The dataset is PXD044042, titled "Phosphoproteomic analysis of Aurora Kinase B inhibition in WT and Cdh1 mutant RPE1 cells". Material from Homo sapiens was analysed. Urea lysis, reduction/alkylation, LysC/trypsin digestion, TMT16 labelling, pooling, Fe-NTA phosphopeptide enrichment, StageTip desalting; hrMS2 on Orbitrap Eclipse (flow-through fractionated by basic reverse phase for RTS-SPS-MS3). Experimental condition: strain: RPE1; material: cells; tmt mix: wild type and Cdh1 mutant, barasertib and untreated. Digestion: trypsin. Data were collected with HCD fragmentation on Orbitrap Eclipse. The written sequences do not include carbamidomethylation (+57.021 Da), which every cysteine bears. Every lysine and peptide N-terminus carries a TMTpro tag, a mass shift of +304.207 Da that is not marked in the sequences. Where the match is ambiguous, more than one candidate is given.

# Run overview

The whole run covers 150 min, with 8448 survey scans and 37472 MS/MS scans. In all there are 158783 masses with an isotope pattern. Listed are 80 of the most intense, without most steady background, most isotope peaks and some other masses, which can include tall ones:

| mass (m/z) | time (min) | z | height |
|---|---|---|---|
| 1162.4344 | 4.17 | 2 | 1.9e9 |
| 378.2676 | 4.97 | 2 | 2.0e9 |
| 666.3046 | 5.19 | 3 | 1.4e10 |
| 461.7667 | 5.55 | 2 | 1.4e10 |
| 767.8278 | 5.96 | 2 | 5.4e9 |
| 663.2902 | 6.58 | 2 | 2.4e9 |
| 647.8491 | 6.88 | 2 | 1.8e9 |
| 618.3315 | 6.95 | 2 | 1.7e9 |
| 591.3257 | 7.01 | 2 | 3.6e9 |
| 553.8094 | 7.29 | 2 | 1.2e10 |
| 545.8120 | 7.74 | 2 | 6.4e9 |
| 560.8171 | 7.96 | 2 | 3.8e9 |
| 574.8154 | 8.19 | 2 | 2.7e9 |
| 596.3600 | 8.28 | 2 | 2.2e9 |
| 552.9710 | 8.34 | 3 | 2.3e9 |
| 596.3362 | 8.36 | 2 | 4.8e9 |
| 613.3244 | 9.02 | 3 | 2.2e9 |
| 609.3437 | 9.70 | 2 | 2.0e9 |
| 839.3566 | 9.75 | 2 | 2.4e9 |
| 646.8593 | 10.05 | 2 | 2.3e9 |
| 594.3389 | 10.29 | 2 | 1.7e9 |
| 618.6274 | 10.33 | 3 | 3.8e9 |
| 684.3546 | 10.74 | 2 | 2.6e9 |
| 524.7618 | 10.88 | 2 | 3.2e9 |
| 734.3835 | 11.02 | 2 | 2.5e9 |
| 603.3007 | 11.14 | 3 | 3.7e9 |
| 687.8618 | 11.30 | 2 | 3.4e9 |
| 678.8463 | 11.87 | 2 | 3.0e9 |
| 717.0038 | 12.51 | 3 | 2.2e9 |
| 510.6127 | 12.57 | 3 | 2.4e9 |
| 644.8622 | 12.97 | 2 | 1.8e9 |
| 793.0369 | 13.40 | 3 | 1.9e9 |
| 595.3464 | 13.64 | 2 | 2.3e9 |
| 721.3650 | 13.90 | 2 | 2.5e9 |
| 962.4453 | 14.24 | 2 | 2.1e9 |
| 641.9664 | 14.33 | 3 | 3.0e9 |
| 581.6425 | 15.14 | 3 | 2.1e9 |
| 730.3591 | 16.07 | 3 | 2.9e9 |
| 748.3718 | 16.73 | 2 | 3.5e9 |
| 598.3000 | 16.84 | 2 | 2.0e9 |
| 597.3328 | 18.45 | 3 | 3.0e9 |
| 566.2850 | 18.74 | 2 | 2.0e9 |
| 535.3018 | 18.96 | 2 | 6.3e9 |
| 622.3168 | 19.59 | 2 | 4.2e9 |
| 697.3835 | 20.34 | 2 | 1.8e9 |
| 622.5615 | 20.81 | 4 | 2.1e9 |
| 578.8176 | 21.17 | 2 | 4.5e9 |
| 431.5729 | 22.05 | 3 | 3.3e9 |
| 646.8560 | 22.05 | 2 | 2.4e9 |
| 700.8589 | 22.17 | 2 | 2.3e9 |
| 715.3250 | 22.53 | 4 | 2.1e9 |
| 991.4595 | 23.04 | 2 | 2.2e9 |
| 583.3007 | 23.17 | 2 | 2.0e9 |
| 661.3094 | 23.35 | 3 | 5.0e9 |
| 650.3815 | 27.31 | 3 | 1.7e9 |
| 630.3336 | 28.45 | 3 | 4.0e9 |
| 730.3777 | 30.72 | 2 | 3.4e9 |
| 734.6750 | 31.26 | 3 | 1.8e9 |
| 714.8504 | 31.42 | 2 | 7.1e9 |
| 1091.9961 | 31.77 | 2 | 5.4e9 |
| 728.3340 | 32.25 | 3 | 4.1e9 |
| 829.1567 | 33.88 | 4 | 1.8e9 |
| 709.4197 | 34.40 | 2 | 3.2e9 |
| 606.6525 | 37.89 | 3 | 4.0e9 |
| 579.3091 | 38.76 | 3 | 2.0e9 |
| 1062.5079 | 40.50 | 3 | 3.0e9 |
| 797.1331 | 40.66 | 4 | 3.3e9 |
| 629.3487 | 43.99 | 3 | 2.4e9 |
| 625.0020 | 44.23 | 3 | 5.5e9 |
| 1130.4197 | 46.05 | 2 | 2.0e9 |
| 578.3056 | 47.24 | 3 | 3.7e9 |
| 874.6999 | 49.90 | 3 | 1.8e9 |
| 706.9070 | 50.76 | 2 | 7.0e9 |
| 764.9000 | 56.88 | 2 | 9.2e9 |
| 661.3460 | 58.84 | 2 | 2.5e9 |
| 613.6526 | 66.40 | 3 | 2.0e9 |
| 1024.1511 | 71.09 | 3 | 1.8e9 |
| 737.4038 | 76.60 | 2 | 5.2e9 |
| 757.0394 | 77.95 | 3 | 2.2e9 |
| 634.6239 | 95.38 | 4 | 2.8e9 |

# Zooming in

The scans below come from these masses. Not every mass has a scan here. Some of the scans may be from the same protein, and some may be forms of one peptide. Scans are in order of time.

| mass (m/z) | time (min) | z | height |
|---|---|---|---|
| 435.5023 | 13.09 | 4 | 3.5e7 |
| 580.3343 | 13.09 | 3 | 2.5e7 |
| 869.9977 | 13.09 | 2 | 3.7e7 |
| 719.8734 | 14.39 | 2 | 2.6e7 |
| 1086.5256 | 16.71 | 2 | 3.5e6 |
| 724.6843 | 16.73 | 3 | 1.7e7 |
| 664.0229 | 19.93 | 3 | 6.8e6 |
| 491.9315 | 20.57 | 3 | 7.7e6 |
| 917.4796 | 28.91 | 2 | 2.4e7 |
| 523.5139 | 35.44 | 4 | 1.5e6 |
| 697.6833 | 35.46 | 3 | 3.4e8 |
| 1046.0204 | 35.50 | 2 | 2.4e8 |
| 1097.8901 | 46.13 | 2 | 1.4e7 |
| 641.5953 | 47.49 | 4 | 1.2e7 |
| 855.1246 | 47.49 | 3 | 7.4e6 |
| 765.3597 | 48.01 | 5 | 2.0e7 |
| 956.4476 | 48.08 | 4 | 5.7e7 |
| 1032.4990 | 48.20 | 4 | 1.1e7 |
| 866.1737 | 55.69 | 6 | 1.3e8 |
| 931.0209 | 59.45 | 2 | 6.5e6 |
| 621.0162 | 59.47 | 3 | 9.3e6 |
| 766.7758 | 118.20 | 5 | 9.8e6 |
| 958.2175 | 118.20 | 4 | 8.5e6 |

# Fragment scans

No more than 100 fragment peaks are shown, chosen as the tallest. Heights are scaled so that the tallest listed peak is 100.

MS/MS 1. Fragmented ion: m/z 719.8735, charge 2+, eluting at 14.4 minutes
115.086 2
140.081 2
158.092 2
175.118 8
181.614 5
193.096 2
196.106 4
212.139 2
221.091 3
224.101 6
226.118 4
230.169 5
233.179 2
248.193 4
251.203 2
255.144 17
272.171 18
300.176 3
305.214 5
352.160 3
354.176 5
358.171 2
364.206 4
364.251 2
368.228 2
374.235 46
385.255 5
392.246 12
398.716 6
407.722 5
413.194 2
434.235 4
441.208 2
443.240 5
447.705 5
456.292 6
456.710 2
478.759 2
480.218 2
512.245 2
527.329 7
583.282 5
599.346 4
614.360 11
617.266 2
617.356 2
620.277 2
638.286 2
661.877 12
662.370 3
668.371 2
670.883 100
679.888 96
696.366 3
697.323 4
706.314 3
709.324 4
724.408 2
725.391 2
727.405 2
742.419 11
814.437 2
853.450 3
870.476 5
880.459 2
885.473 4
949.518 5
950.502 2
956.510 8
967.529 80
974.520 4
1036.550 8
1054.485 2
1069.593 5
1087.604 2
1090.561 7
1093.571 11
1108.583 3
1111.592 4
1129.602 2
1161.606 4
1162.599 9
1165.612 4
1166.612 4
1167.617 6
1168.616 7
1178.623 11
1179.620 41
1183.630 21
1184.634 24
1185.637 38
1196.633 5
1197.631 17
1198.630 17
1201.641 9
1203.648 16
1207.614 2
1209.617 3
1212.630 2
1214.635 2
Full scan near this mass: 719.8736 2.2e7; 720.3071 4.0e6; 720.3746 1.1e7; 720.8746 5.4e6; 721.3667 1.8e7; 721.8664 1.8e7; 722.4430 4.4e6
Top hit: S[Phospho]PQQSAALPR
Confidence in the match: very strong, 99%
From: Condensin-2 complex subunit H2 (NCAPH2, Q6IBW4)
Assignments: 158.092 y1-NH3 | 175.118 y1 | 255.144 y2-NH3 | 272.171 y2 | 305.214 whole tag | 354.176 int PQQ | 358.171 int QSAA | 368.228 y3-NH3 | 385.255 y3 | 441.208 int PQQS | 456.292 y4 | 512.245 int PQQSA | 527.329 y5 | 583.282 int PQQSAA | 599.346 b3-H3PO4 | 614.360 y6 | 670.883 p-H3PO4 2+ | 697.323 b3 | 724.408 y7-H2O | 725.391 y7-NH3 | 727.405 b4-H3PO4 | 742.419 y7 | 814.437 b5-H3PO4 | 853.450 y8-NH3 | 870.476 y8 | 885.473 b6-H3PO4 | 949.518 y9-H2O | 950.502 y9-NH3 | 956.510 b7-H3PO4 | 967.529 y9 | 1054.485 b7 | 1069.593 b8-H3PO4

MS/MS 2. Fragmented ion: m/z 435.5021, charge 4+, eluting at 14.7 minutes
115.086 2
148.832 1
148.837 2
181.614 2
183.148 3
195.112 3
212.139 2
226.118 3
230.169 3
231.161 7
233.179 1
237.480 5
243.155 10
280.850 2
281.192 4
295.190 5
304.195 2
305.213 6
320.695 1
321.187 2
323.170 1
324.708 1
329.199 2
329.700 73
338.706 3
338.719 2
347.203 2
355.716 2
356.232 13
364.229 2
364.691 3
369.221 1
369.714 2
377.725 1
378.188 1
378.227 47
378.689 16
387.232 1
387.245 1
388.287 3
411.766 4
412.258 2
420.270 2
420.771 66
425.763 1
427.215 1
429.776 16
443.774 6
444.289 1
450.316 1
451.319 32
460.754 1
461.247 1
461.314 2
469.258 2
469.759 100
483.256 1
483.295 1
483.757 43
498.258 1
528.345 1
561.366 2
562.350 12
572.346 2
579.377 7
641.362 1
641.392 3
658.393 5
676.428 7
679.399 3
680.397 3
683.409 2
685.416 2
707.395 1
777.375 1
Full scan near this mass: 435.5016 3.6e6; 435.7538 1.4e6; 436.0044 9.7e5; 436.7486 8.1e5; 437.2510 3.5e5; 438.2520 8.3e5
Top hit: RQS[Phospho]PLPPQK
Confidence in the match: very strong, 99%
From: Protein SET (SET, Q01105)
Assignments: 195.112 int PP | 226.118 int PQ | 231.161 b1 2+ | 295.190 b2 2+ | 305.213 whole tag | 323.170 int PPQ | 329.700 b3-H3PO4 2+ | 338.719 y3 2+ | 378.227 b4-H3PO4 2+ | 378.689 b3 2+ | 387.245 y4 2+ | 427.215 b4 2+ | 451.319 y1 | 461.314 b1 | 483.295 b6-H3PO4 2+ | 483.757 b5 2+ | 561.366 y2-H2O | 562.350 y2-NH3 | 572.346 b2-NH3 | 579.377 y2 | 658.393 b3-H3PO4 | 676.428 y3

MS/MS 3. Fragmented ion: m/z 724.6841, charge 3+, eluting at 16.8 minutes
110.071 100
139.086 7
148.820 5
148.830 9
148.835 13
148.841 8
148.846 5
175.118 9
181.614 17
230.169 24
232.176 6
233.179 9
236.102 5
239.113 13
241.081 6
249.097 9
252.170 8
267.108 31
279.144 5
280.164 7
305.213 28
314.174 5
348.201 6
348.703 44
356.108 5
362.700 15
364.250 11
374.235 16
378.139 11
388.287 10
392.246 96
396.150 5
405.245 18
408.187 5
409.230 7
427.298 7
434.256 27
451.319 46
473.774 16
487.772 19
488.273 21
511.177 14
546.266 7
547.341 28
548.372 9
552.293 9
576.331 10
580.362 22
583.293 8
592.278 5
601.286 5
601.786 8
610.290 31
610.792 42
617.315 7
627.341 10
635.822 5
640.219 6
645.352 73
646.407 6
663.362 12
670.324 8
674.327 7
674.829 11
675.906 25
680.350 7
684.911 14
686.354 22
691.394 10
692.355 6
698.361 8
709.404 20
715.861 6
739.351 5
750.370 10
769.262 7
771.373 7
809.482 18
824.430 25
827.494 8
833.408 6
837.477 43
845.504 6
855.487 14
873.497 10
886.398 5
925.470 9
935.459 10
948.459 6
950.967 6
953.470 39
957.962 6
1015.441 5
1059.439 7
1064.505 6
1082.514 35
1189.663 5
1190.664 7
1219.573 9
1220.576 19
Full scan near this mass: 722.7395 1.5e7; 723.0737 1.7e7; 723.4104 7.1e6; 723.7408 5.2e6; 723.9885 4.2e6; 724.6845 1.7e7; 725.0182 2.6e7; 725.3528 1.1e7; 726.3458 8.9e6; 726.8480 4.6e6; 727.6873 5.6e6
Top hit: SPSS[Phospho]PIHEEDEEK
Confidence in the match: very strong, 98%
From: E3 ubiquitin-protein ligase MGRN1 (MGRN1, O60291)
Assignments: 110.071 immonium H | 305.213 whole tag | 348.201 int PIH | 364.250 a1 | 378.139 int S[Phospho]PI | 392.246 b1 | 396.150 int HEE | 451.319 y1 | 511.177 int HEED | 576.331 b3 | 580.362 y2 | 601.286 b8-H2O 2+ | 601.786 b8-H2O 2+ isotope | 610.290 b8 2+ | 610.792 b8 2+ isotope | 645.352 b4-H3PO4 | 691.394 y3-H2O | 709.404 y3 | 824.430 y4 | 855.487 b6-H3PO4 | 925.470 a6 | 935.459 b6-H2O | 953.470 b6 | 1064.505 y6-H2O | 1082.514 y6 | 1219.573 b8

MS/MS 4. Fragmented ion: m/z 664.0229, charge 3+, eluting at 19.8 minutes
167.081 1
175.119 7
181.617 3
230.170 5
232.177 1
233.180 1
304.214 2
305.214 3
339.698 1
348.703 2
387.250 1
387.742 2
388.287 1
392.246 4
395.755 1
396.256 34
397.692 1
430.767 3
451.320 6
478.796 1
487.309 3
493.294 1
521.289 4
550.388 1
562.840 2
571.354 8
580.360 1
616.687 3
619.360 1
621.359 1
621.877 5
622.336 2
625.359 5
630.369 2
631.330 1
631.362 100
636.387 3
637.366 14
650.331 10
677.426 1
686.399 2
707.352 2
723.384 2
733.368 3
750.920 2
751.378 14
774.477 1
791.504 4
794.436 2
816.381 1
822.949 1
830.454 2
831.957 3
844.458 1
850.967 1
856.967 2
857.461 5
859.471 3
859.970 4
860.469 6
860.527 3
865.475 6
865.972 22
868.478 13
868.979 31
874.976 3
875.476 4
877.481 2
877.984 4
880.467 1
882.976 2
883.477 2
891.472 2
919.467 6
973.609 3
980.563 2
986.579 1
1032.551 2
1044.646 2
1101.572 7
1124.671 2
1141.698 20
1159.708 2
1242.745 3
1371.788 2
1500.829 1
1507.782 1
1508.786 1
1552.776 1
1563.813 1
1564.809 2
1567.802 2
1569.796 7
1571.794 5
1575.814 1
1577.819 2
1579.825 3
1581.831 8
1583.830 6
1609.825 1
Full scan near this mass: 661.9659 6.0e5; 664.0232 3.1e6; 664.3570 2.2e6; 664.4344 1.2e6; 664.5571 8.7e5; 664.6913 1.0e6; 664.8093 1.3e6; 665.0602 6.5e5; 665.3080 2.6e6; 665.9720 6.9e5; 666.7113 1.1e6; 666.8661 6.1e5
Top hit: SEETPAIS[Phospho]PSKR
Confidence in the match: very strong, 99%
From: Isoform 2 of Deoxyuridine 5'-triphosphate nucleotidohydrolase, mitochondrial (DUT, P33316-2)
Assignments: 175.119 y1 | 304.214 y2 2+ | 305.214 whole tag | 387.250 y4-H2O 2+ | 387.742 y4-NH3 2+ | 392.246 b1 | 396.256 y4 2+ | 430.767 y5-H3PO4 2+ | 487.309 y6-H3PO4 2+ | 493.294 a2 | 521.289 b2 | 571.354 y8-H3PO4 2+ | 621.877 y9-H3PO4 2+ | 622.336 a3 | 631.362 p-H3PO4 3+ | 650.331 b3 | 677.426 y3-NH3 | 686.399 y10-H3PO4 2+ | 723.384 a4 | 733.368 b4-H2O | 750.920 y11-H3PO4 2+ | 751.378 b4 | 774.477 y4-NH3 | 791.504 y4 | 860.527 y5-H3PO4 | 891.472 a6 | 919.467 b6 | 973.609 y6-H3PO4 | 1032.551 b7 | 1044.646 y7-H3PO4 | 1101.572 b8-H3PO4 | 1141.698 y8-H3PO4 | 1242.745 y9-H3PO4 | 1371.788 y10-H3PO4 | 1500.829 y11-H3PO4

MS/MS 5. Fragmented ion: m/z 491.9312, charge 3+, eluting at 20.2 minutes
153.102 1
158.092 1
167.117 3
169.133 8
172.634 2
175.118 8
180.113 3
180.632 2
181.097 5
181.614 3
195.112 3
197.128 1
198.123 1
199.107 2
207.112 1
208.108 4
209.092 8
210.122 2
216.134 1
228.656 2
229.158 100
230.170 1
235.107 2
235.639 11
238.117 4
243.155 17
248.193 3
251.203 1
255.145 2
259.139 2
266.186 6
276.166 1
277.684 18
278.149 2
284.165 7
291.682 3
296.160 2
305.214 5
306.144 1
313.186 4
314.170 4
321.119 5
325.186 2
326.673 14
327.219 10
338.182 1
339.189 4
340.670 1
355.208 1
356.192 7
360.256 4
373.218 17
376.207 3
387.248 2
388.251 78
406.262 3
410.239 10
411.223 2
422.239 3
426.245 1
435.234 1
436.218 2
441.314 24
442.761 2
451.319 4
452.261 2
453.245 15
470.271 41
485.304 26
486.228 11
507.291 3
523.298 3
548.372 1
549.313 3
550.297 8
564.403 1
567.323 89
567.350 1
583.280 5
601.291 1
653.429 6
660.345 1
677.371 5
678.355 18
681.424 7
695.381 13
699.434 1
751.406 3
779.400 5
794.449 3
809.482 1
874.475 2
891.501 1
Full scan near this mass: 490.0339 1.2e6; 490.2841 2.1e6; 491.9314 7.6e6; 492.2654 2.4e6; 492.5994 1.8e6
Top hit: T[Phospho]PPVQPPPTR
Confidence in the match: very strong, 99%
From: Centrosomal protein CCDC61 (CCDC61, Q9Y6R9)
Assignments: 158.092 y1-NH3 | 167.117 int PP-CO | 169.133 int PV-CO | 175.118 y1 | 181.097 int PT-H2O | 195.112 int PP | 197.128 int PV | 199.107 int PT | 235.639 y4 2+ | 259.139 y2-NH3 | 276.166 y2 | 278.149 int PPT-H2O | 284.165 y5 2+ | 296.160 int PPT | 305.214 whole tag | 325.186 int PVQ | 339.189 y6-H2O 2+ | 355.208 y3-H2O | 356.192 y3-NH3 | 373.218 y3 | 422.239 int PPVQ | 452.261 y4-H2O | 453.245 y4-NH3 | 470.271 y4 | 485.304 b2-H3PO4 | 486.228 b1 | 549.313 y5-H2O | 550.297 y5-NH3 | 567.323 y5 | 583.280 b2 | 677.371 y6-H2O | 678.355 y6-NH3 | 681.424 b4-H3PO4 | 695.381 y6 | 751.406 a4 | 779.400 b4 | 794.449 y7 | 809.482 b5-H3PO4 | 874.475 y8-NH3 | 891.501 y8

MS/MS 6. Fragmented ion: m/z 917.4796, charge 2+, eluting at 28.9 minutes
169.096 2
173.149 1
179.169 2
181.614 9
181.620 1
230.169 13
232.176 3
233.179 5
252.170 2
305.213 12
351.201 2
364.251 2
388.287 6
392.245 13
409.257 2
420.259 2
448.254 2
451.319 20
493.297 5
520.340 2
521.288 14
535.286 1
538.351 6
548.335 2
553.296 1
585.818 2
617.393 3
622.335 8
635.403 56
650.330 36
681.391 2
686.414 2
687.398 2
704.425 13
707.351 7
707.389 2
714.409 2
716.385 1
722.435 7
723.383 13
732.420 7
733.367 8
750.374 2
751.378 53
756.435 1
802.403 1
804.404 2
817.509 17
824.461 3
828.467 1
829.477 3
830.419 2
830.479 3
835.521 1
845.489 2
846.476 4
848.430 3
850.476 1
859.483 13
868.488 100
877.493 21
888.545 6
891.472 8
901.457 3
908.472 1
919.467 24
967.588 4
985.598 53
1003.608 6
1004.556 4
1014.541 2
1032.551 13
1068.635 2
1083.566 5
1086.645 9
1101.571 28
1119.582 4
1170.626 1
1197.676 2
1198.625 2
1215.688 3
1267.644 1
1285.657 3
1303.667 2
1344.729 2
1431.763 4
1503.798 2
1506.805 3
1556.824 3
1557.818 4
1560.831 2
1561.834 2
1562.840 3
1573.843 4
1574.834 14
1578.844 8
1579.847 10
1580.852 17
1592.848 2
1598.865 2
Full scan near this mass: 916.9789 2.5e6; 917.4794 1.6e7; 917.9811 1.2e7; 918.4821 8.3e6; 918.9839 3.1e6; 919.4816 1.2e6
Against scan 4, the neutral mass is about 156.10 Da lighter. Shared peaks include scan 4's b1, b2, b3, b4, b6 and b7. Moved by the same mass: scan 4's y4 to 635.403 (y3 here).
Top hit: SEETPAIS[Phospho]PSK
Confidence in the match: very strong, 99%
From: Isoform 2 of Deoxyuridine 5'-triphosphate nucleotidohydrolase, mitochondrial (DUT, P33316-2)
Assignments: 169.096 int PA | 305.213 whole tag | 364.251 a1 | 392.245 b1 | 409.257 y5-H3PO4 2+ | 451.319 y1 | 493.297 a2 | 520.340 y2-H2O | 521.288 b2 | 538.351 y2 | 617.393 y3-H2O | 622.335 a3 | 635.403 y3 | 650.330 b3 | 704.425 y4-H3PO4 | 723.383 a4 | 733.367 b4-H2O | 751.378 b4 | 802.403 y4 | 817.509 y5-H3PO4 | 830.419 b5-H2O | 848.430 b5 | 868.488 p-H3PO4 2+ | 888.545 y6-H3PO4 | 891.472 a6 | 901.457 b6-H2O | 908.472 p-H2O 2+ | 919.467 b6 | 985.598 y7-H3PO4 | 1004.556 a7 | 1014.541 b7-H2O | 1032.551 b7 | 1083.566 y7 | 1086.645 y8-H3PO4 | 1101.571 b8-H3PO4 | 1198.625 b9-H3PO4 | 1215.688 y9-H3PO4 | 1285.657 b10-H3PO4 | 1344.729 y10-H3PO4

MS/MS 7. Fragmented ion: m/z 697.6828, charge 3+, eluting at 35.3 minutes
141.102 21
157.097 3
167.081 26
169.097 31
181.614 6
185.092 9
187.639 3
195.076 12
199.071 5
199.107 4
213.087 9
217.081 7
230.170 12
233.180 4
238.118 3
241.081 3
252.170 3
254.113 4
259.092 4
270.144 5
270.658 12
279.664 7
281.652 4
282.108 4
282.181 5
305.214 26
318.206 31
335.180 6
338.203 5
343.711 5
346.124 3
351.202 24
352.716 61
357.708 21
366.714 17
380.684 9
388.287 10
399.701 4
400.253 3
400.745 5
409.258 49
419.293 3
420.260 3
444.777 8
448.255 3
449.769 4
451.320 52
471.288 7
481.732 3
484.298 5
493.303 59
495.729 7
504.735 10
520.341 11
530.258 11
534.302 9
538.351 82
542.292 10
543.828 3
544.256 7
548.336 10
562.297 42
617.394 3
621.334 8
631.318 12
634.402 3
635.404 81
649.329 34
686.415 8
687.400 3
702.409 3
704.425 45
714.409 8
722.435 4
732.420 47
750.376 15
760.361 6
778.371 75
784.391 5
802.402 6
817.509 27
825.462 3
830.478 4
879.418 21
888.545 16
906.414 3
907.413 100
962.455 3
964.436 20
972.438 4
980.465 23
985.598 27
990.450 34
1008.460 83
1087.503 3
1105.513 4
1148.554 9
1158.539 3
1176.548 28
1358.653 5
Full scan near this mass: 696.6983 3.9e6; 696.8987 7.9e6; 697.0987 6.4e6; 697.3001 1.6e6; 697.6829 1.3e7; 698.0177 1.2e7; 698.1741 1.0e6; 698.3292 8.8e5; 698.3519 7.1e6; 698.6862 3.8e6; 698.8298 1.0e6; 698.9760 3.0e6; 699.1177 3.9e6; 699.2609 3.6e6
Against scan 6, this peptide measures about 257.08 Da heavier. Recurring here: that scan's y1, y2, y3 and y4. Moved by the same mass: scan 6's b1 to 649.329 (b3 here), b2 to 778.371 (b4 here), b3 to 907.413 (b5 here), b4 to 1008.460 (b6 here), b5 to 1105.513 (b7 here).
Top hit: PCSEETPAIS[Phospho]PSK
Confidence in the match: very strong, 99%
From: Isoform 2 of Deoxyuridine 5'-triphosphate nucleotidohydrolase, mitochondrial (DUT, P33316-2)
Assignments: 141.102 int PA-CO | 157.097 int PS-CO | 167.081 int PS-H2O | 169.097 int PA | 185.092 int PS | 199.071 int SE-H2O | 199.107 int TP | 217.081 int SE | 241.081 int EE-H2O | 259.092 int EE | 270.144 int TPA | 282.181 int PAI | 305.214 whole tag | 318.206 y3 2+ | 346.124 int SEE | 352.716 y4-H3PO4 2+ | 409.258 y5-H3PO4 2+ | 444.777 y6-H3PO4 2+ | 451.320 y1 | 493.303 y7-H3PO4 2+ | 520.341 y2-H2O | 534.302 a2 | 538.351 y2 | 542.292 y7 2+ | 543.828 y8-H3PO4 2+ | 562.297 b2 | 617.394 y3-H2O | 621.334 a3 | 631.318 b3-H2O | 635.404 y3 | 649.329 b3 | 704.425 y4-H3PO4 | 750.376 a4 | 760.361 b4-H2O | 778.371 b4 | 784.391 y4-H2O | 802.402 y4 | 817.509 y5-H3PO4 | 879.418 a5 | 888.545 y6-H3PO4 | 907.413 b5 | 980.465 a6 | 985.598 y7-H3PO4 | 990.450 b6-H2O | 1008.460 b6 | 1087.503 b7-H2O | 1105.513 b7 | 1148.554 a8 | 1158.539 b8-H2O | 1176.548 b8 | 1358.653 b10-H3PO4

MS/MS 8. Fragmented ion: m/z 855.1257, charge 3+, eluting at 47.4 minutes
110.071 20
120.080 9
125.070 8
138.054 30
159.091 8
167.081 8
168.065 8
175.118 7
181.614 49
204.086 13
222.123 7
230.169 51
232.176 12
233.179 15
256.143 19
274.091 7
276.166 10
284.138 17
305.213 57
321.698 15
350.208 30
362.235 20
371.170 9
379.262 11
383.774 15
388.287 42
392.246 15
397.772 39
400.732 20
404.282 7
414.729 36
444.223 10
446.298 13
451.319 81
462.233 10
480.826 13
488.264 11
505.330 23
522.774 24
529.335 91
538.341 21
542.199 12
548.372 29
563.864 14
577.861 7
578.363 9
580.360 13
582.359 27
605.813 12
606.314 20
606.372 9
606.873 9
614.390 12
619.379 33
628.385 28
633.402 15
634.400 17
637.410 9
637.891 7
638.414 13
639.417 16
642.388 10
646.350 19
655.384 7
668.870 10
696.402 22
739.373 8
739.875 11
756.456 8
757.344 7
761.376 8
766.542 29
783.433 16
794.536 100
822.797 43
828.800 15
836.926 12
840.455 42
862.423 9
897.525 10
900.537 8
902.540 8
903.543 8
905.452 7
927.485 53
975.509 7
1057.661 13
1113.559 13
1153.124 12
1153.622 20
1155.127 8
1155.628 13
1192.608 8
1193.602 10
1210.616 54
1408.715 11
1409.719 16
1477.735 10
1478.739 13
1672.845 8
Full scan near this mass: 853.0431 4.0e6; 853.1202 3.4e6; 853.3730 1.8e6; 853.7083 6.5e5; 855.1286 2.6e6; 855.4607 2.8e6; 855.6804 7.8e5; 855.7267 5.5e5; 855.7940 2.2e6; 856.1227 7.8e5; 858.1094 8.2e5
Top hit: GKPPS[Phospho]PTPWSGSNMK
Confidence in the match: very strong, 99%
From: Centrosomal protein CCDC61 (CCDC61, Q9Y6R9)
Assignments: 159.091 immonium W | 305.213 whole tag | 362.235 b1 | 371.170 int PWS | 397.772 b2 2+ | 446.298 b3 2+ | 451.319 y1 | 529.335 b5-H3PO4 2+ | 577.861 b6-H3PO4 2+ | 578.363 b6-H3PO4 2+ isotope | 582.359 y2 | 605.813 y8 2+ | 628.385 b7-H3PO4 2+ | 696.402 y3 | 739.373 y11-H3PO4 2+ | 739.875 y11-H3PO4 2+ isotope | 766.542 a2 | 783.433 y4 | 794.536 b2 | 840.455 y5 | 927.485 y6 | 1057.661 b5-H3PO4 | 1113.559 y7 | 1192.608 y8-H2O | 1193.602 y8-NH3 | 1210.616 y8 | 1408.715 y10 | 1409.719 y10 isotope | 1477.735 y11-H3PO4 | 1478.739 y11-H3PO4 isotope

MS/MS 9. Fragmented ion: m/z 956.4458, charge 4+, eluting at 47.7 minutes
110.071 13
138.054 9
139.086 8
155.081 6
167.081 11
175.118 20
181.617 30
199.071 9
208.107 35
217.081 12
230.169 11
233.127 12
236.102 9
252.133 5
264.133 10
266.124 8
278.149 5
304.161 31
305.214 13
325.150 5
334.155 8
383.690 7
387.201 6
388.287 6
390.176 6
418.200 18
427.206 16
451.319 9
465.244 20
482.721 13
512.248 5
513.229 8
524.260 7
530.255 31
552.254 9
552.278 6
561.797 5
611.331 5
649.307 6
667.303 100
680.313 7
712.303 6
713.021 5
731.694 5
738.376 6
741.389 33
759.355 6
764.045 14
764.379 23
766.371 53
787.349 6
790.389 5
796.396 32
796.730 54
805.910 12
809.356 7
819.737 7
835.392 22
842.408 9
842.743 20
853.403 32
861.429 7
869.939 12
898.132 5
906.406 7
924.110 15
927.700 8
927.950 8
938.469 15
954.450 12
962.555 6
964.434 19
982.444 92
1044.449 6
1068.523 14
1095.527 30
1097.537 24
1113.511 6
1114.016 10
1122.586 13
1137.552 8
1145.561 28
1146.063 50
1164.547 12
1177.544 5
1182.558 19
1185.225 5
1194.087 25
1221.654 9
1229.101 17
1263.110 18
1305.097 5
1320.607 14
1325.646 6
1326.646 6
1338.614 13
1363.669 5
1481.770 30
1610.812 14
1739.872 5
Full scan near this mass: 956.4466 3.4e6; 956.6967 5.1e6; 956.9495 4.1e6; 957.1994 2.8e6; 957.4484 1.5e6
Top hit: CSDVSELSSS[Phospho]PPGPYHQEPYVCKPEER
Confidence in the match: strong, 85%
Other contenders: CSDVSELSS[Phospho]SPPGPYHQEPYVCKPEER [very weak, 10%]
These differ only in where the modification sits.
From: 5'-AMP-activated protein kinase subunit beta-1 (PRKAB1, Q9Y478)
Assignments for the first candidate: 110.071 immonium H | 155.081 int PG | 175.118 y1 | 199.071 int SE-H2O | 217.081 int SE | 252.133 int PPG | 266.124 int HQ | 304.161 y2 | 305.214 whole tag | 465.244 b1 | 512.248 y4-H2O | 513.229 y4-NH3 | 530.255 y4 | 552.254 int PGPYH | 552.278 b2 | 561.797 y6 2+ | 611.331 y7 2+ | 649.307 int PPGPYH | 667.303 b3 | 680.313 int PGPYHQ | 731.694 y15 3+ | 738.376 a4 | 741.389 y9 2+ | 764.045 y16 3+ | 764.379 y16 3+ isotope | 766.371 b4 | 796.396 y17 3+ | 796.730 y17 3+ isotope | 805.910 y10 2+ | 835.392 b5-H2O | 853.403 b5 | 861.429 y11-NH3 2+ | 869.939 y11 2+ | 938.469 y12 2+ | 954.450 a6 | 962.555 y5 | 964.434 b6-H2O | 982.444 b6 | 1068.523 y14 2+ | 1095.527 b7 | 1122.586 y6 | 1145.561 y16 2+ | 1146.063 y16 2+ isotope | 1164.547 b8-H2O | 1182.558 b8 | 1194.087 y17 2+ | 1221.654 y7 | 1338.614 b10-H3PO4 | 1481.770 y9 | 1610.812 y10

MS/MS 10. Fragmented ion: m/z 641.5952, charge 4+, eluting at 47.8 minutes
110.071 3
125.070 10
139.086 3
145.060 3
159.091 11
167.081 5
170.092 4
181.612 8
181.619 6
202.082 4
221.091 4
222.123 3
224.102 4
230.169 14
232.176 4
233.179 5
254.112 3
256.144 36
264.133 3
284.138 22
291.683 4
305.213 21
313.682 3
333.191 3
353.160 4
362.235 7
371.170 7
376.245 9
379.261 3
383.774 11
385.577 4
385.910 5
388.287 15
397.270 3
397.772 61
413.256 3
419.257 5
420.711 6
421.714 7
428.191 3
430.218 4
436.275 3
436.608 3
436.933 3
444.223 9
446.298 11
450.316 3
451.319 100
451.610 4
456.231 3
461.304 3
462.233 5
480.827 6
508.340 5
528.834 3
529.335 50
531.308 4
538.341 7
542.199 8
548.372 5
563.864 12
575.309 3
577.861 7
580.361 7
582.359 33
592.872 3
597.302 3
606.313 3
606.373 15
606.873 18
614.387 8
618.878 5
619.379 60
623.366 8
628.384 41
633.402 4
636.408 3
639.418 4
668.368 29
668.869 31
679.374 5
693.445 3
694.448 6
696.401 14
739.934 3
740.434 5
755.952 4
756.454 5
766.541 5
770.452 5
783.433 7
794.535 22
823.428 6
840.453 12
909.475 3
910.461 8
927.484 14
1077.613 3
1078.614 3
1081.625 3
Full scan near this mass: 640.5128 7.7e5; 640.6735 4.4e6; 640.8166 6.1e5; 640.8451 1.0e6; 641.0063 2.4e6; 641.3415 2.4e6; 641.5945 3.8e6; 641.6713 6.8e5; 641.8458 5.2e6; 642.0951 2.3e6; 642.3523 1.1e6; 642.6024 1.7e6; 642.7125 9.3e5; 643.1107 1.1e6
Same neutral mass as scan 8, in a different charge state and at about the same time. Recurring here: that scan's b2 2+, b3 2+, y1, y2, y3, y4, y5 and y6.
Top hit: GKPPS[Phospho]PTPWSGSNMK
Confidence in the match: strong, 95%
From: Centrosomal protein CCDC61 (CCDC61, Q9Y6R9)
Assignments: 145.060 int SG | 159.091 immonium W | 202.082 int SN | 256.144 int PW-CO | 284.138 int PW | 291.683 y2 2+ | 305.213 whole tag | 353.160 int PWS-H2O | 362.235 b1 | 371.170 int PWS | 397.772 b2 2+ | 428.191 int PWSG | 446.298 b3 2+ | 451.319 y1 | 529.335 b5-H3PO4 2+ | 577.861 b6-H3PO4 2+ | 582.359 y2 | 597.302 y8-NH3 2+ | 628.384 b7-H3PO4 2+ | 668.368 b7-H2O 2+ | 668.869 b7-H2O 2+ isotope | 679.374 y3-NH3 | 696.401 y3 | 766.541 a2 | 783.433 y4 | 794.535 b2 | 823.428 y5-NH3 | 840.453 y5 | 909.475 y6-H2O | 910.461 y6-NH3 | 927.484 y6

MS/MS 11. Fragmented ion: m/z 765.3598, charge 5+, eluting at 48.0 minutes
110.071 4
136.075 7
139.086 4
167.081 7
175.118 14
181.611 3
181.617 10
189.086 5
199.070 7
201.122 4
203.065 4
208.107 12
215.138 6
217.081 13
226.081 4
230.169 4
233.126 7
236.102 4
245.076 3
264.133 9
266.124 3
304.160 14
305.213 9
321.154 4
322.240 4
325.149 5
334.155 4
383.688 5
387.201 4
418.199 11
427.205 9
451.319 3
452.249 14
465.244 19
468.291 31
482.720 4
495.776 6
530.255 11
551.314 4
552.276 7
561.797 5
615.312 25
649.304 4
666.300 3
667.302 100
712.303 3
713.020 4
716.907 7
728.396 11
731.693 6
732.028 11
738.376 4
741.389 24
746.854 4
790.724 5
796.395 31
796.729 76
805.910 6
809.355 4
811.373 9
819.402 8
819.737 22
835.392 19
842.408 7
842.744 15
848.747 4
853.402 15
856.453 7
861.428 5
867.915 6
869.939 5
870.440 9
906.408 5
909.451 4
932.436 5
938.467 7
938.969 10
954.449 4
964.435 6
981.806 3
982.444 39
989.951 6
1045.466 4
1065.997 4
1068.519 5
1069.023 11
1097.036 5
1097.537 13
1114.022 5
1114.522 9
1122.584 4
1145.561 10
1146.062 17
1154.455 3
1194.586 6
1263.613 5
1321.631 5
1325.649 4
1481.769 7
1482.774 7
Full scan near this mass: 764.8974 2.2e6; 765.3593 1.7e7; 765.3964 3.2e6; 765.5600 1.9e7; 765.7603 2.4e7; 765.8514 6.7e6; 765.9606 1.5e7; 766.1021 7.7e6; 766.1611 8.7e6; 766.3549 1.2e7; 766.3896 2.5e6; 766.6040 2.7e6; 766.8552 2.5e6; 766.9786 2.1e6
Same neutral mass as scan 9, at another charge and at about the same time. Shared peaks include that scan's y9 2+, y10 2+, y11 2+, y12 2+, y14 2+, y15 3+, y16 2+ and y17 3+.
Top hit: CSDVSELSSS[Phospho]PPGPYHQEPYVCKPEER
Confidence in the match: weak, 55%
Other contenders: CSDVSELS[Phospho]SSPPGPYHQEPYVCKPEER [very weak, 25%]; CSDVSELSS[Phospho]SPPGPYHQEPYVCKPEER [very weak, 20%]
These differ only in where the modification sits.
From: 5'-AMP-activated protein kinase subunit beta-1 (PRKAB1, Q9Y478)
Assignments for the first candidate: 110.071 immonium H | 136.075 immonium Y | 175.118 y1 | 304.160 y2 | 305.213 whole tag | 465.244 b1 | 530.255 y4 | 552.276 b2 | 561.797 y6 2+ | 649.304 int PPGPYH | 667.302 b3 | 731.693 y15 3+ | 732.028 y15 3+ isotope | 741.389 y9 2+ | 796.395 y17 3+ | 796.729 y17 3+ isotope | 805.910 y10 2+ | 835.392 b5-H2O | 853.402 b5 | 861.428 y11-NH3 2+ | 869.939 y11 2+ | 870.440 y11 2+ isotope | 938.467 y12 2+ | 938.969 y12 2+ isotope | 954.449 a6 | 964.435 b6-H2O | 982.444 b6 | 1068.519 y14 2+ | 1069.023 y14 2+ isotope | 1097.036 y15 2+ | 1122.584 y6 | 1145.561 y16 2+ | 1146.062 y16 2+ isotope | 1481.769 y9 | 1482.774 y9 isotope

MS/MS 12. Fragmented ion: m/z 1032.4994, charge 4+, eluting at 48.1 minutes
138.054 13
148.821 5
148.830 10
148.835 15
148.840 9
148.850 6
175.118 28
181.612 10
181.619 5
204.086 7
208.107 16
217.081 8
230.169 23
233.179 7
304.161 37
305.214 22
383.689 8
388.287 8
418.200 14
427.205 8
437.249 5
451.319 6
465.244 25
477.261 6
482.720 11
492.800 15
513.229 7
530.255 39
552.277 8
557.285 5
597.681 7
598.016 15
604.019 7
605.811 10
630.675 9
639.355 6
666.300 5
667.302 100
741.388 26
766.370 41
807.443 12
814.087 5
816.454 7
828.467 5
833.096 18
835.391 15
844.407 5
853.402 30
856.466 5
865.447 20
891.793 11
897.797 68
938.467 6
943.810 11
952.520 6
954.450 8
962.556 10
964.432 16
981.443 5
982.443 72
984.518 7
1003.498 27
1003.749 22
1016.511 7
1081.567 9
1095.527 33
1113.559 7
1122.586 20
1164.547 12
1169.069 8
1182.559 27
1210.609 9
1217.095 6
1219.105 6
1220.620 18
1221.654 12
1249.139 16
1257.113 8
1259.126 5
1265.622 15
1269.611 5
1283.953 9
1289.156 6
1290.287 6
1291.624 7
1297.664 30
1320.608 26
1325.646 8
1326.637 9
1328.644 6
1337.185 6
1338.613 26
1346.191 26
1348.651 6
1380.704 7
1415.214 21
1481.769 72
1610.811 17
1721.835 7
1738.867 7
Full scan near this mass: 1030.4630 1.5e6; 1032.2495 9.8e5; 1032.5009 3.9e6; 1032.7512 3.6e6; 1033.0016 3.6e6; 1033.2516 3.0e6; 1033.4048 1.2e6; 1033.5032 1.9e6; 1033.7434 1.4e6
Top hit: CSDVSELSSS[Phospho]PPGPYHQEPYVCKPEERFR via the M+1 peak
Confidence in the match: moderate, 75%
Other contenders: CSDVSELSS[Phospho]SPPGPYHQEPYVCKPEERFR via the M+1 peak [very weak, 10%]
These differ only in where the modification sits.
From: 5'-AMP-activated protein kinase subunit beta-1 (PRKAB1, Q9Y478), if the peptide is right
Assignments for the first candidate: 175.118 y1 | 305.214 whole tag | 437.249 a1 | 465.244 b1 | 552.277 b2 | 667.302 b3 | 766.370 b4 | 835.391 b5-H2O | 853.402 b5 | 952.520 int PYVCK | 954.450 a6 | 964.432 b6-H2O | 982.443 b6 | 1095.527 b7 | 1164.547 b8-H2O | 1182.559 b8 | 1338.613 b10-H3PO4

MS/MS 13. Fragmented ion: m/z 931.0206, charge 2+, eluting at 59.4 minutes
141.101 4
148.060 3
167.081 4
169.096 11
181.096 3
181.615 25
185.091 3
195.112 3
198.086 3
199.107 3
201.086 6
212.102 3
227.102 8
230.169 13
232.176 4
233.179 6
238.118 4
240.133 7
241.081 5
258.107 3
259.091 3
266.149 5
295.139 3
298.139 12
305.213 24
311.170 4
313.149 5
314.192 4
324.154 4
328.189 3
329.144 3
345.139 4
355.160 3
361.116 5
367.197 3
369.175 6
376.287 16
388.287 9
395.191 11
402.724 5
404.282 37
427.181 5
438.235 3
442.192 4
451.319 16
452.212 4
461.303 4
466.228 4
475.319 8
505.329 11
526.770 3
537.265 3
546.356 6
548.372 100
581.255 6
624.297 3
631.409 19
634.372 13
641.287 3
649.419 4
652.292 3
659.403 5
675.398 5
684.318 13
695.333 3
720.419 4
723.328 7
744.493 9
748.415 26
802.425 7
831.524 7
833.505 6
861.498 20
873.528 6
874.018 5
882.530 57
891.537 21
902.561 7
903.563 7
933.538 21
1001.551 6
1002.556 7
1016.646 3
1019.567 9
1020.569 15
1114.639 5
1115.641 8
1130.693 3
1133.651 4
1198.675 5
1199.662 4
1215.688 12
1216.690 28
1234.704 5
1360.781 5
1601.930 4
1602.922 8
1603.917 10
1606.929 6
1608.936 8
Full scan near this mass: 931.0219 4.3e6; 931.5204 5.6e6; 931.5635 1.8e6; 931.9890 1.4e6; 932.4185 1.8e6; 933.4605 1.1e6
Top hit: VTENLASLT[Phospho]PK
Confidence in the match: strong, 95%
From: Splicing factor ESS-2 homolog (ESS2, Q96DF8)
Assignments: 305.213 whole tag | 345.139 int TEN | 376.287 a1 | 404.282 b1 | 451.319 y1 | 505.329 b2 | 548.372 y2 | 631.409 y3-H3PO4 | 634.372 b3 | 720.419 a4 | 744.493 y4-H3PO4 | 748.415 b4 | 831.524 y5-H3PO4 | 833.505 a5 | 861.498 b5 | 902.561 y6-H3PO4 | 903.563 y6-H3PO4 isotope | 1001.551 b7-H2O | 1002.556 b7-H2O isotope | 1019.567 b7 | 1114.639 b8-H2O | 1215.688 b9-H3PO4

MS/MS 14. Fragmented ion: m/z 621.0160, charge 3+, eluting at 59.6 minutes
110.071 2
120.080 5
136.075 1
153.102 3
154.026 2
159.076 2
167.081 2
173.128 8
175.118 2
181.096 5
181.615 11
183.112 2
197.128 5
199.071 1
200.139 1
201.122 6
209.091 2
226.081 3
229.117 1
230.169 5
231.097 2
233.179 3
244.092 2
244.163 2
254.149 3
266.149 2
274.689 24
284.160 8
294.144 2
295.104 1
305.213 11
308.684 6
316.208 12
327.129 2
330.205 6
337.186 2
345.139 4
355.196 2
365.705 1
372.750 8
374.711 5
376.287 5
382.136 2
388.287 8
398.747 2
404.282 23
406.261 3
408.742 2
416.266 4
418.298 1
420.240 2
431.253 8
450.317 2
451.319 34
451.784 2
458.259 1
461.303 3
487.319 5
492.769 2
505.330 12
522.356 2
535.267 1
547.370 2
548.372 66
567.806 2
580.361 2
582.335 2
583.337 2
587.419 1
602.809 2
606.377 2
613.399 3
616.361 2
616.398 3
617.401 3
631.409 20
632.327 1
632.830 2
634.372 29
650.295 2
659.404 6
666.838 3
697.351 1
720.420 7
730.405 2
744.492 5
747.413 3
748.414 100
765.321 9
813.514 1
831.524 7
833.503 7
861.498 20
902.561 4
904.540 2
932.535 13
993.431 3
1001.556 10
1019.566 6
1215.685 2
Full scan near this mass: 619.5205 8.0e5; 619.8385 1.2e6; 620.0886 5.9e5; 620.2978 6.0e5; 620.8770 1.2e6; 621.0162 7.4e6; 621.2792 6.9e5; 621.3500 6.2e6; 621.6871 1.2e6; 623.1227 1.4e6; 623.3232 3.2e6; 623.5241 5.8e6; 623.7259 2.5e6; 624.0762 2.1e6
Same neutral mass as scan 13, at another charge and at about the same time. The peaks in common include that scan's b1, b2, b3, b4, b5, b7, y1 and y2.
Top hit: VTENLASLT[Phospho]PK
Confidence in the match: very strong, 99%
From: Splicing factor ESS-2 homolog (ESS2, Q96DF8)
Assignments: 159.076 int AS | 173.128 int SL-CO | 183.112 int SL-H2O | 201.122 int SL | 226.081 int EN-H2O | 231.097 int TE | 244.092 int EN | 274.689 y2 2+ | 295.104 int LT[Phospho] | 305.213 whole tag | 316.208 y3-H3PO4 2+ | 327.129 int TEN-H2O | 345.139 int TEN | 372.750 y4-H3PO4 2+ | 376.287 a1 | 382.136 int SLT[Phospho] | 404.282 b1 | 416.266 y5-H3PO4 2+ | 451.319 y1 | 451.784 y6-H3PO4 2+ | 487.319 b2-H2O | 505.330 b2 | 548.372 y2 | 606.377 a3 | 616.361 b3-H2O | 631.409 y3-H3PO4 | 634.372 b3 | 720.420 a4 | 730.405 b4-H2O | 744.492 y4-H3PO4 | 748.414 b4 | 831.524 y5-H3PO4 | 833.503 a5 | 861.498 b5 | 902.561 y6-H3PO4 | 904.540 a6 | 932.535 b6 | 1001.556 b7-H2O | 1019.566 b7 | 1215.685 b9-H3PO4

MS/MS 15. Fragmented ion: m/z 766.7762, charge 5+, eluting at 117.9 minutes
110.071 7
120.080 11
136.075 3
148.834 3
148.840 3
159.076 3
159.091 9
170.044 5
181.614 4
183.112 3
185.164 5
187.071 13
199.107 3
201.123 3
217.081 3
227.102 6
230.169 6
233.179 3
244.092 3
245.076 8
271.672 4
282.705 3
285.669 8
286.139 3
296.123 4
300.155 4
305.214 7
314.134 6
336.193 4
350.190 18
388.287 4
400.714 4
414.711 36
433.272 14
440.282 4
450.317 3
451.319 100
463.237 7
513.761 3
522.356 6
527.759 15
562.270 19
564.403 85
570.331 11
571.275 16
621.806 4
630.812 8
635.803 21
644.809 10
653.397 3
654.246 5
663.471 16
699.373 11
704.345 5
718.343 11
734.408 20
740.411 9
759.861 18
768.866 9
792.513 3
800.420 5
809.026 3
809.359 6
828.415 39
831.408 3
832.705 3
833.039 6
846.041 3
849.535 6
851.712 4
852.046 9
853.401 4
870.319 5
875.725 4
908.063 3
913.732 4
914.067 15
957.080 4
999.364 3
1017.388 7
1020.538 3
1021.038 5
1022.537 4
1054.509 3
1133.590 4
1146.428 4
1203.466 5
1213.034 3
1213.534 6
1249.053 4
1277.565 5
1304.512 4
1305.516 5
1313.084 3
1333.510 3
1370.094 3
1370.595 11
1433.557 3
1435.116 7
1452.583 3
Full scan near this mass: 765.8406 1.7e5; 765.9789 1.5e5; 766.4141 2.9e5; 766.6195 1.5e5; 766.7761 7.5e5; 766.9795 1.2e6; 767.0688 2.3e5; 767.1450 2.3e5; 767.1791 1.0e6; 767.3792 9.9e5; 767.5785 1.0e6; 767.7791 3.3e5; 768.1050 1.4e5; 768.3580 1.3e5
Top hit: QHEEPESFFTWFTDHSDAGADELGEVIK
Confidence in the match: very strong, 99%
From: Protein SET (SET, Q01105)
Assignments: 110.071 immonium H | 120.080 immonium F | 159.076 int DA-CO | 159.091 immonium W | 187.071 int DA | 199.107 int EP-CO | 217.081 int ES | 227.102 int EP | 244.092 int DAG | 245.076 int DE | 282.705 y2 2+ | 285.669 b2 2+ | 286.139 int GEV | 296.123 int PES-H2O | 300.155 int ELG | 305.214 whole tag | 314.134 int PES | 350.190 b3 2+ | 414.711 b4 2+ | 433.272 b1 | 451.319 y1 | 463.237 b5 2+ | 527.759 b6 2+ | 562.270 b7-H2O 2+ | 564.403 y2 | 570.331 b2 | 571.275 b7 2+ | 635.803 b8-H2O 2+ | 644.809 b8 2+ | 663.471 y3 | 699.373 b3 | 718.343 b9 2+ | 759.861 b10-H2O 2+ | 768.866 b10 2+ | 792.513 y4 | 800.420 a4 | 809.026 b17 3+ | 809.359 b17 3+ isotope | 828.415 b4 | 832.705 b18 3+ | 833.039 b18 3+ isotope | 849.535 y5 | 851.712 b19 3+ | 852.046 b19 3+ isotope | 913.732 b21 3+ | 1054.509 b6 | 1213.034 b17 2+ | 1213.534 b17 2+ isotope | 1370.094 b21 2+ | 1370.595 b21 2+ isotope

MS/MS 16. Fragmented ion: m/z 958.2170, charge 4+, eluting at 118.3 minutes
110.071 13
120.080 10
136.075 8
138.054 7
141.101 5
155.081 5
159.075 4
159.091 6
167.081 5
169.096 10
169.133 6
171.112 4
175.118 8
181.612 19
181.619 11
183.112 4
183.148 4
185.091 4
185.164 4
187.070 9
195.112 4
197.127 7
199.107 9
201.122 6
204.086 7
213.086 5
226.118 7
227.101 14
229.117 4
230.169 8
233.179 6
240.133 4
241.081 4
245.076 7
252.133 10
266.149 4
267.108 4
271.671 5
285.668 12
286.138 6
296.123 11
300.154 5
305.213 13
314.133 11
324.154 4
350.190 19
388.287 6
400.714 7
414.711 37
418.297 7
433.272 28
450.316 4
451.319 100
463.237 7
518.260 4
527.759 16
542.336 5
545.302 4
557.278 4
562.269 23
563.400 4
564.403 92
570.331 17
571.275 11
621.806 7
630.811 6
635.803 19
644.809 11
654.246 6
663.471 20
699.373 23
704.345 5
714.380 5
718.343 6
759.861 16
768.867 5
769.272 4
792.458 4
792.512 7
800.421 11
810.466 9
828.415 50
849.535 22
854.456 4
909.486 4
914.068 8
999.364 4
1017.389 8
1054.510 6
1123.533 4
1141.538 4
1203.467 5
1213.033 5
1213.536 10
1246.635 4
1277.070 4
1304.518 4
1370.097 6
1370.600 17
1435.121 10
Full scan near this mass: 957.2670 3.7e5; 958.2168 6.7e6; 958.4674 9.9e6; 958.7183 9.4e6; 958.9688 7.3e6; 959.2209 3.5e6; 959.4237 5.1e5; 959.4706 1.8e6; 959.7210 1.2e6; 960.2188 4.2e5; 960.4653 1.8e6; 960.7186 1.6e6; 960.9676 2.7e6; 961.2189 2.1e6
The same neutral mass as scan 15, in a different charge state and at about the same time. The peaks in common include scan 15's b10 2+, b17 2+, b21 2+, y1, y2, y3, y4 and y5.
Top hit: QHEEPESFFTWFTDHSDAGADELGEVIK
Confidence in the match: very strong, 99%
From: Protein SET (SET, Q01105)
Assignments: 110.071 immonium H | 120.080 immonium F | 159.075 int DA-CO | 159.091 immonium W | 171.112 int LG | 187.070 int DA | 199.107 int EP-CO | 201.122 int EV-CO | 227.101 int EP | 229.117 int EV | 245.076 int DE | 267.108 int HE | 285.668 b2 2+ | 286.138 int GEV | 296.123 int PES-H2O | 300.154 int ELG | 305.213 whole tag | 314.133 int PES | 350.190 b3 2+ | 414.711 b4 2+ | 433.272 b1 | 451.319 y1 | 463.237 b5 2+ | 527.759 b6 2+ | 542.336 a2 | 562.269 b7-H2O 2+ | 564.403 y2 | 570.331 b2 | 571.275 b7 2+ | 635.803 b8-H2O 2+ | 644.809 b8 2+ | 663.471 y3 | 699.373 b3 | 718.343 b9 2+ | 759.861 b10-H2O 2+ | 768.867 b10 2+ | 792.512 y4 | 800.421 a4 | 828.415 b4 | 849.535 y5 | 1054.510 b6 | 1123.533 b7-H2O | 1141.538 b7 | 1213.033 b17 2+ | 1213.536 b17 2+ isotope | 1277.070 b19 2+ | 1370.097 b21 2+ | 1370.600 b21 2+ isotope

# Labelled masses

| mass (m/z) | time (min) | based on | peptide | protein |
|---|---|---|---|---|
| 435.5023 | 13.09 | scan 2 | RQS[Phospho]PLPPQK | SET |
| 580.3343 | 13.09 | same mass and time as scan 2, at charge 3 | RQS[Phospho]PLPPQK | SET |
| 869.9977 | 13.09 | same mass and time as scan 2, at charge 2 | RQS[Phospho]PLPPQK | SET |
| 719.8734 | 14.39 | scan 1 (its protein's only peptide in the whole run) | S[Phospho]PQQSAALPR | NCAPH2 (rests on one peptide) |
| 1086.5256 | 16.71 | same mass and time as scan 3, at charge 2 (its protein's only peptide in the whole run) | SPSS[Phospho]PIHEEDEEK | MGRN1 (rests on one peptide) |
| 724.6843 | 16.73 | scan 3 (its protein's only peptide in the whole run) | SPSS[Phospho]PIHEEDEEK | MGRN1 (rests on one peptide) |
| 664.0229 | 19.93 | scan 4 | SEETPAIS[Phospho]PSKR | DUT |
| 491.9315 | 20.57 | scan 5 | T[Phospho]PPVQPPPTR | CCDC61 |
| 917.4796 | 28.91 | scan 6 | SEETPAIS[Phospho]PSK | DUT |
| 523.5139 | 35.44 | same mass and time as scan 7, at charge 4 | PCSEETPAIS[Phospho]PSK | DUT |
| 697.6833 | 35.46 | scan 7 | PCSEETPAIS[Phospho]PSK | DUT |
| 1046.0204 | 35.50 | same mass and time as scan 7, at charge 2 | PCSEETPAIS[Phospho]PSK | DUT |
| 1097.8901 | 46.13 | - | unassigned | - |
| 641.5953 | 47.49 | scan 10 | GKPPS[Phospho]PTPWSGSNMK | CCDC61 |
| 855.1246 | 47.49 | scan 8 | GKPPS[Phospho]PTPWSGSNMK | CCDC61 |
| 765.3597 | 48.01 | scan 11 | CSDVSELSSS[Phospho]PPGPYHQEPYVCKPEER (site uncertain) | PRKAB1 |
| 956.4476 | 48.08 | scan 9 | CSDVSELSSS[Phospho]PPGPYHQEPYVCKPEER (site uncertain) | PRKAB1 |
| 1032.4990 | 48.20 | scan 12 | CSDVSELSSS[Phospho]PPGPYHQEPYVCKPEERFR via the M+1 peak (uncertain) | PRKAB1, if the peptide is right |
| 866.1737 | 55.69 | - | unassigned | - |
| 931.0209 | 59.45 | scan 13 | VTENLASLT[Phospho]PK | ESS2 |
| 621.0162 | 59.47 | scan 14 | VTENLASLT[Phospho]PK | ESS2 |
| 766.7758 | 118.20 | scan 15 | QHEEPESFFTWFTDHSDAGADELGEVIK | SET |
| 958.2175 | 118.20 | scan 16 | QHEEPESFFTWFTDHSDAGADELGEVIK | SET |

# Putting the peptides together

- Scans 2, 15 and 16: 2 peptides of Protein SET (SET, Q01105). These scans cover residues 5-13 and 195-222 of its 290 residues.
- Scans 4, 6 and 7: 3 peptides of Isoform 2 of Deoxyuridine 5'-triphosphate nucleotidohydrolase, mitochondrial (DUT, P33316-2). These scans cover residues 2-15 of its 164 residues.
- Scans 5, 8 and 10: 2 peptides of Centrosomal protein CCDC61 (CCDC61, Q9Y6R9). These scans cover residues 285-294 and 443-457 of its 512 residues.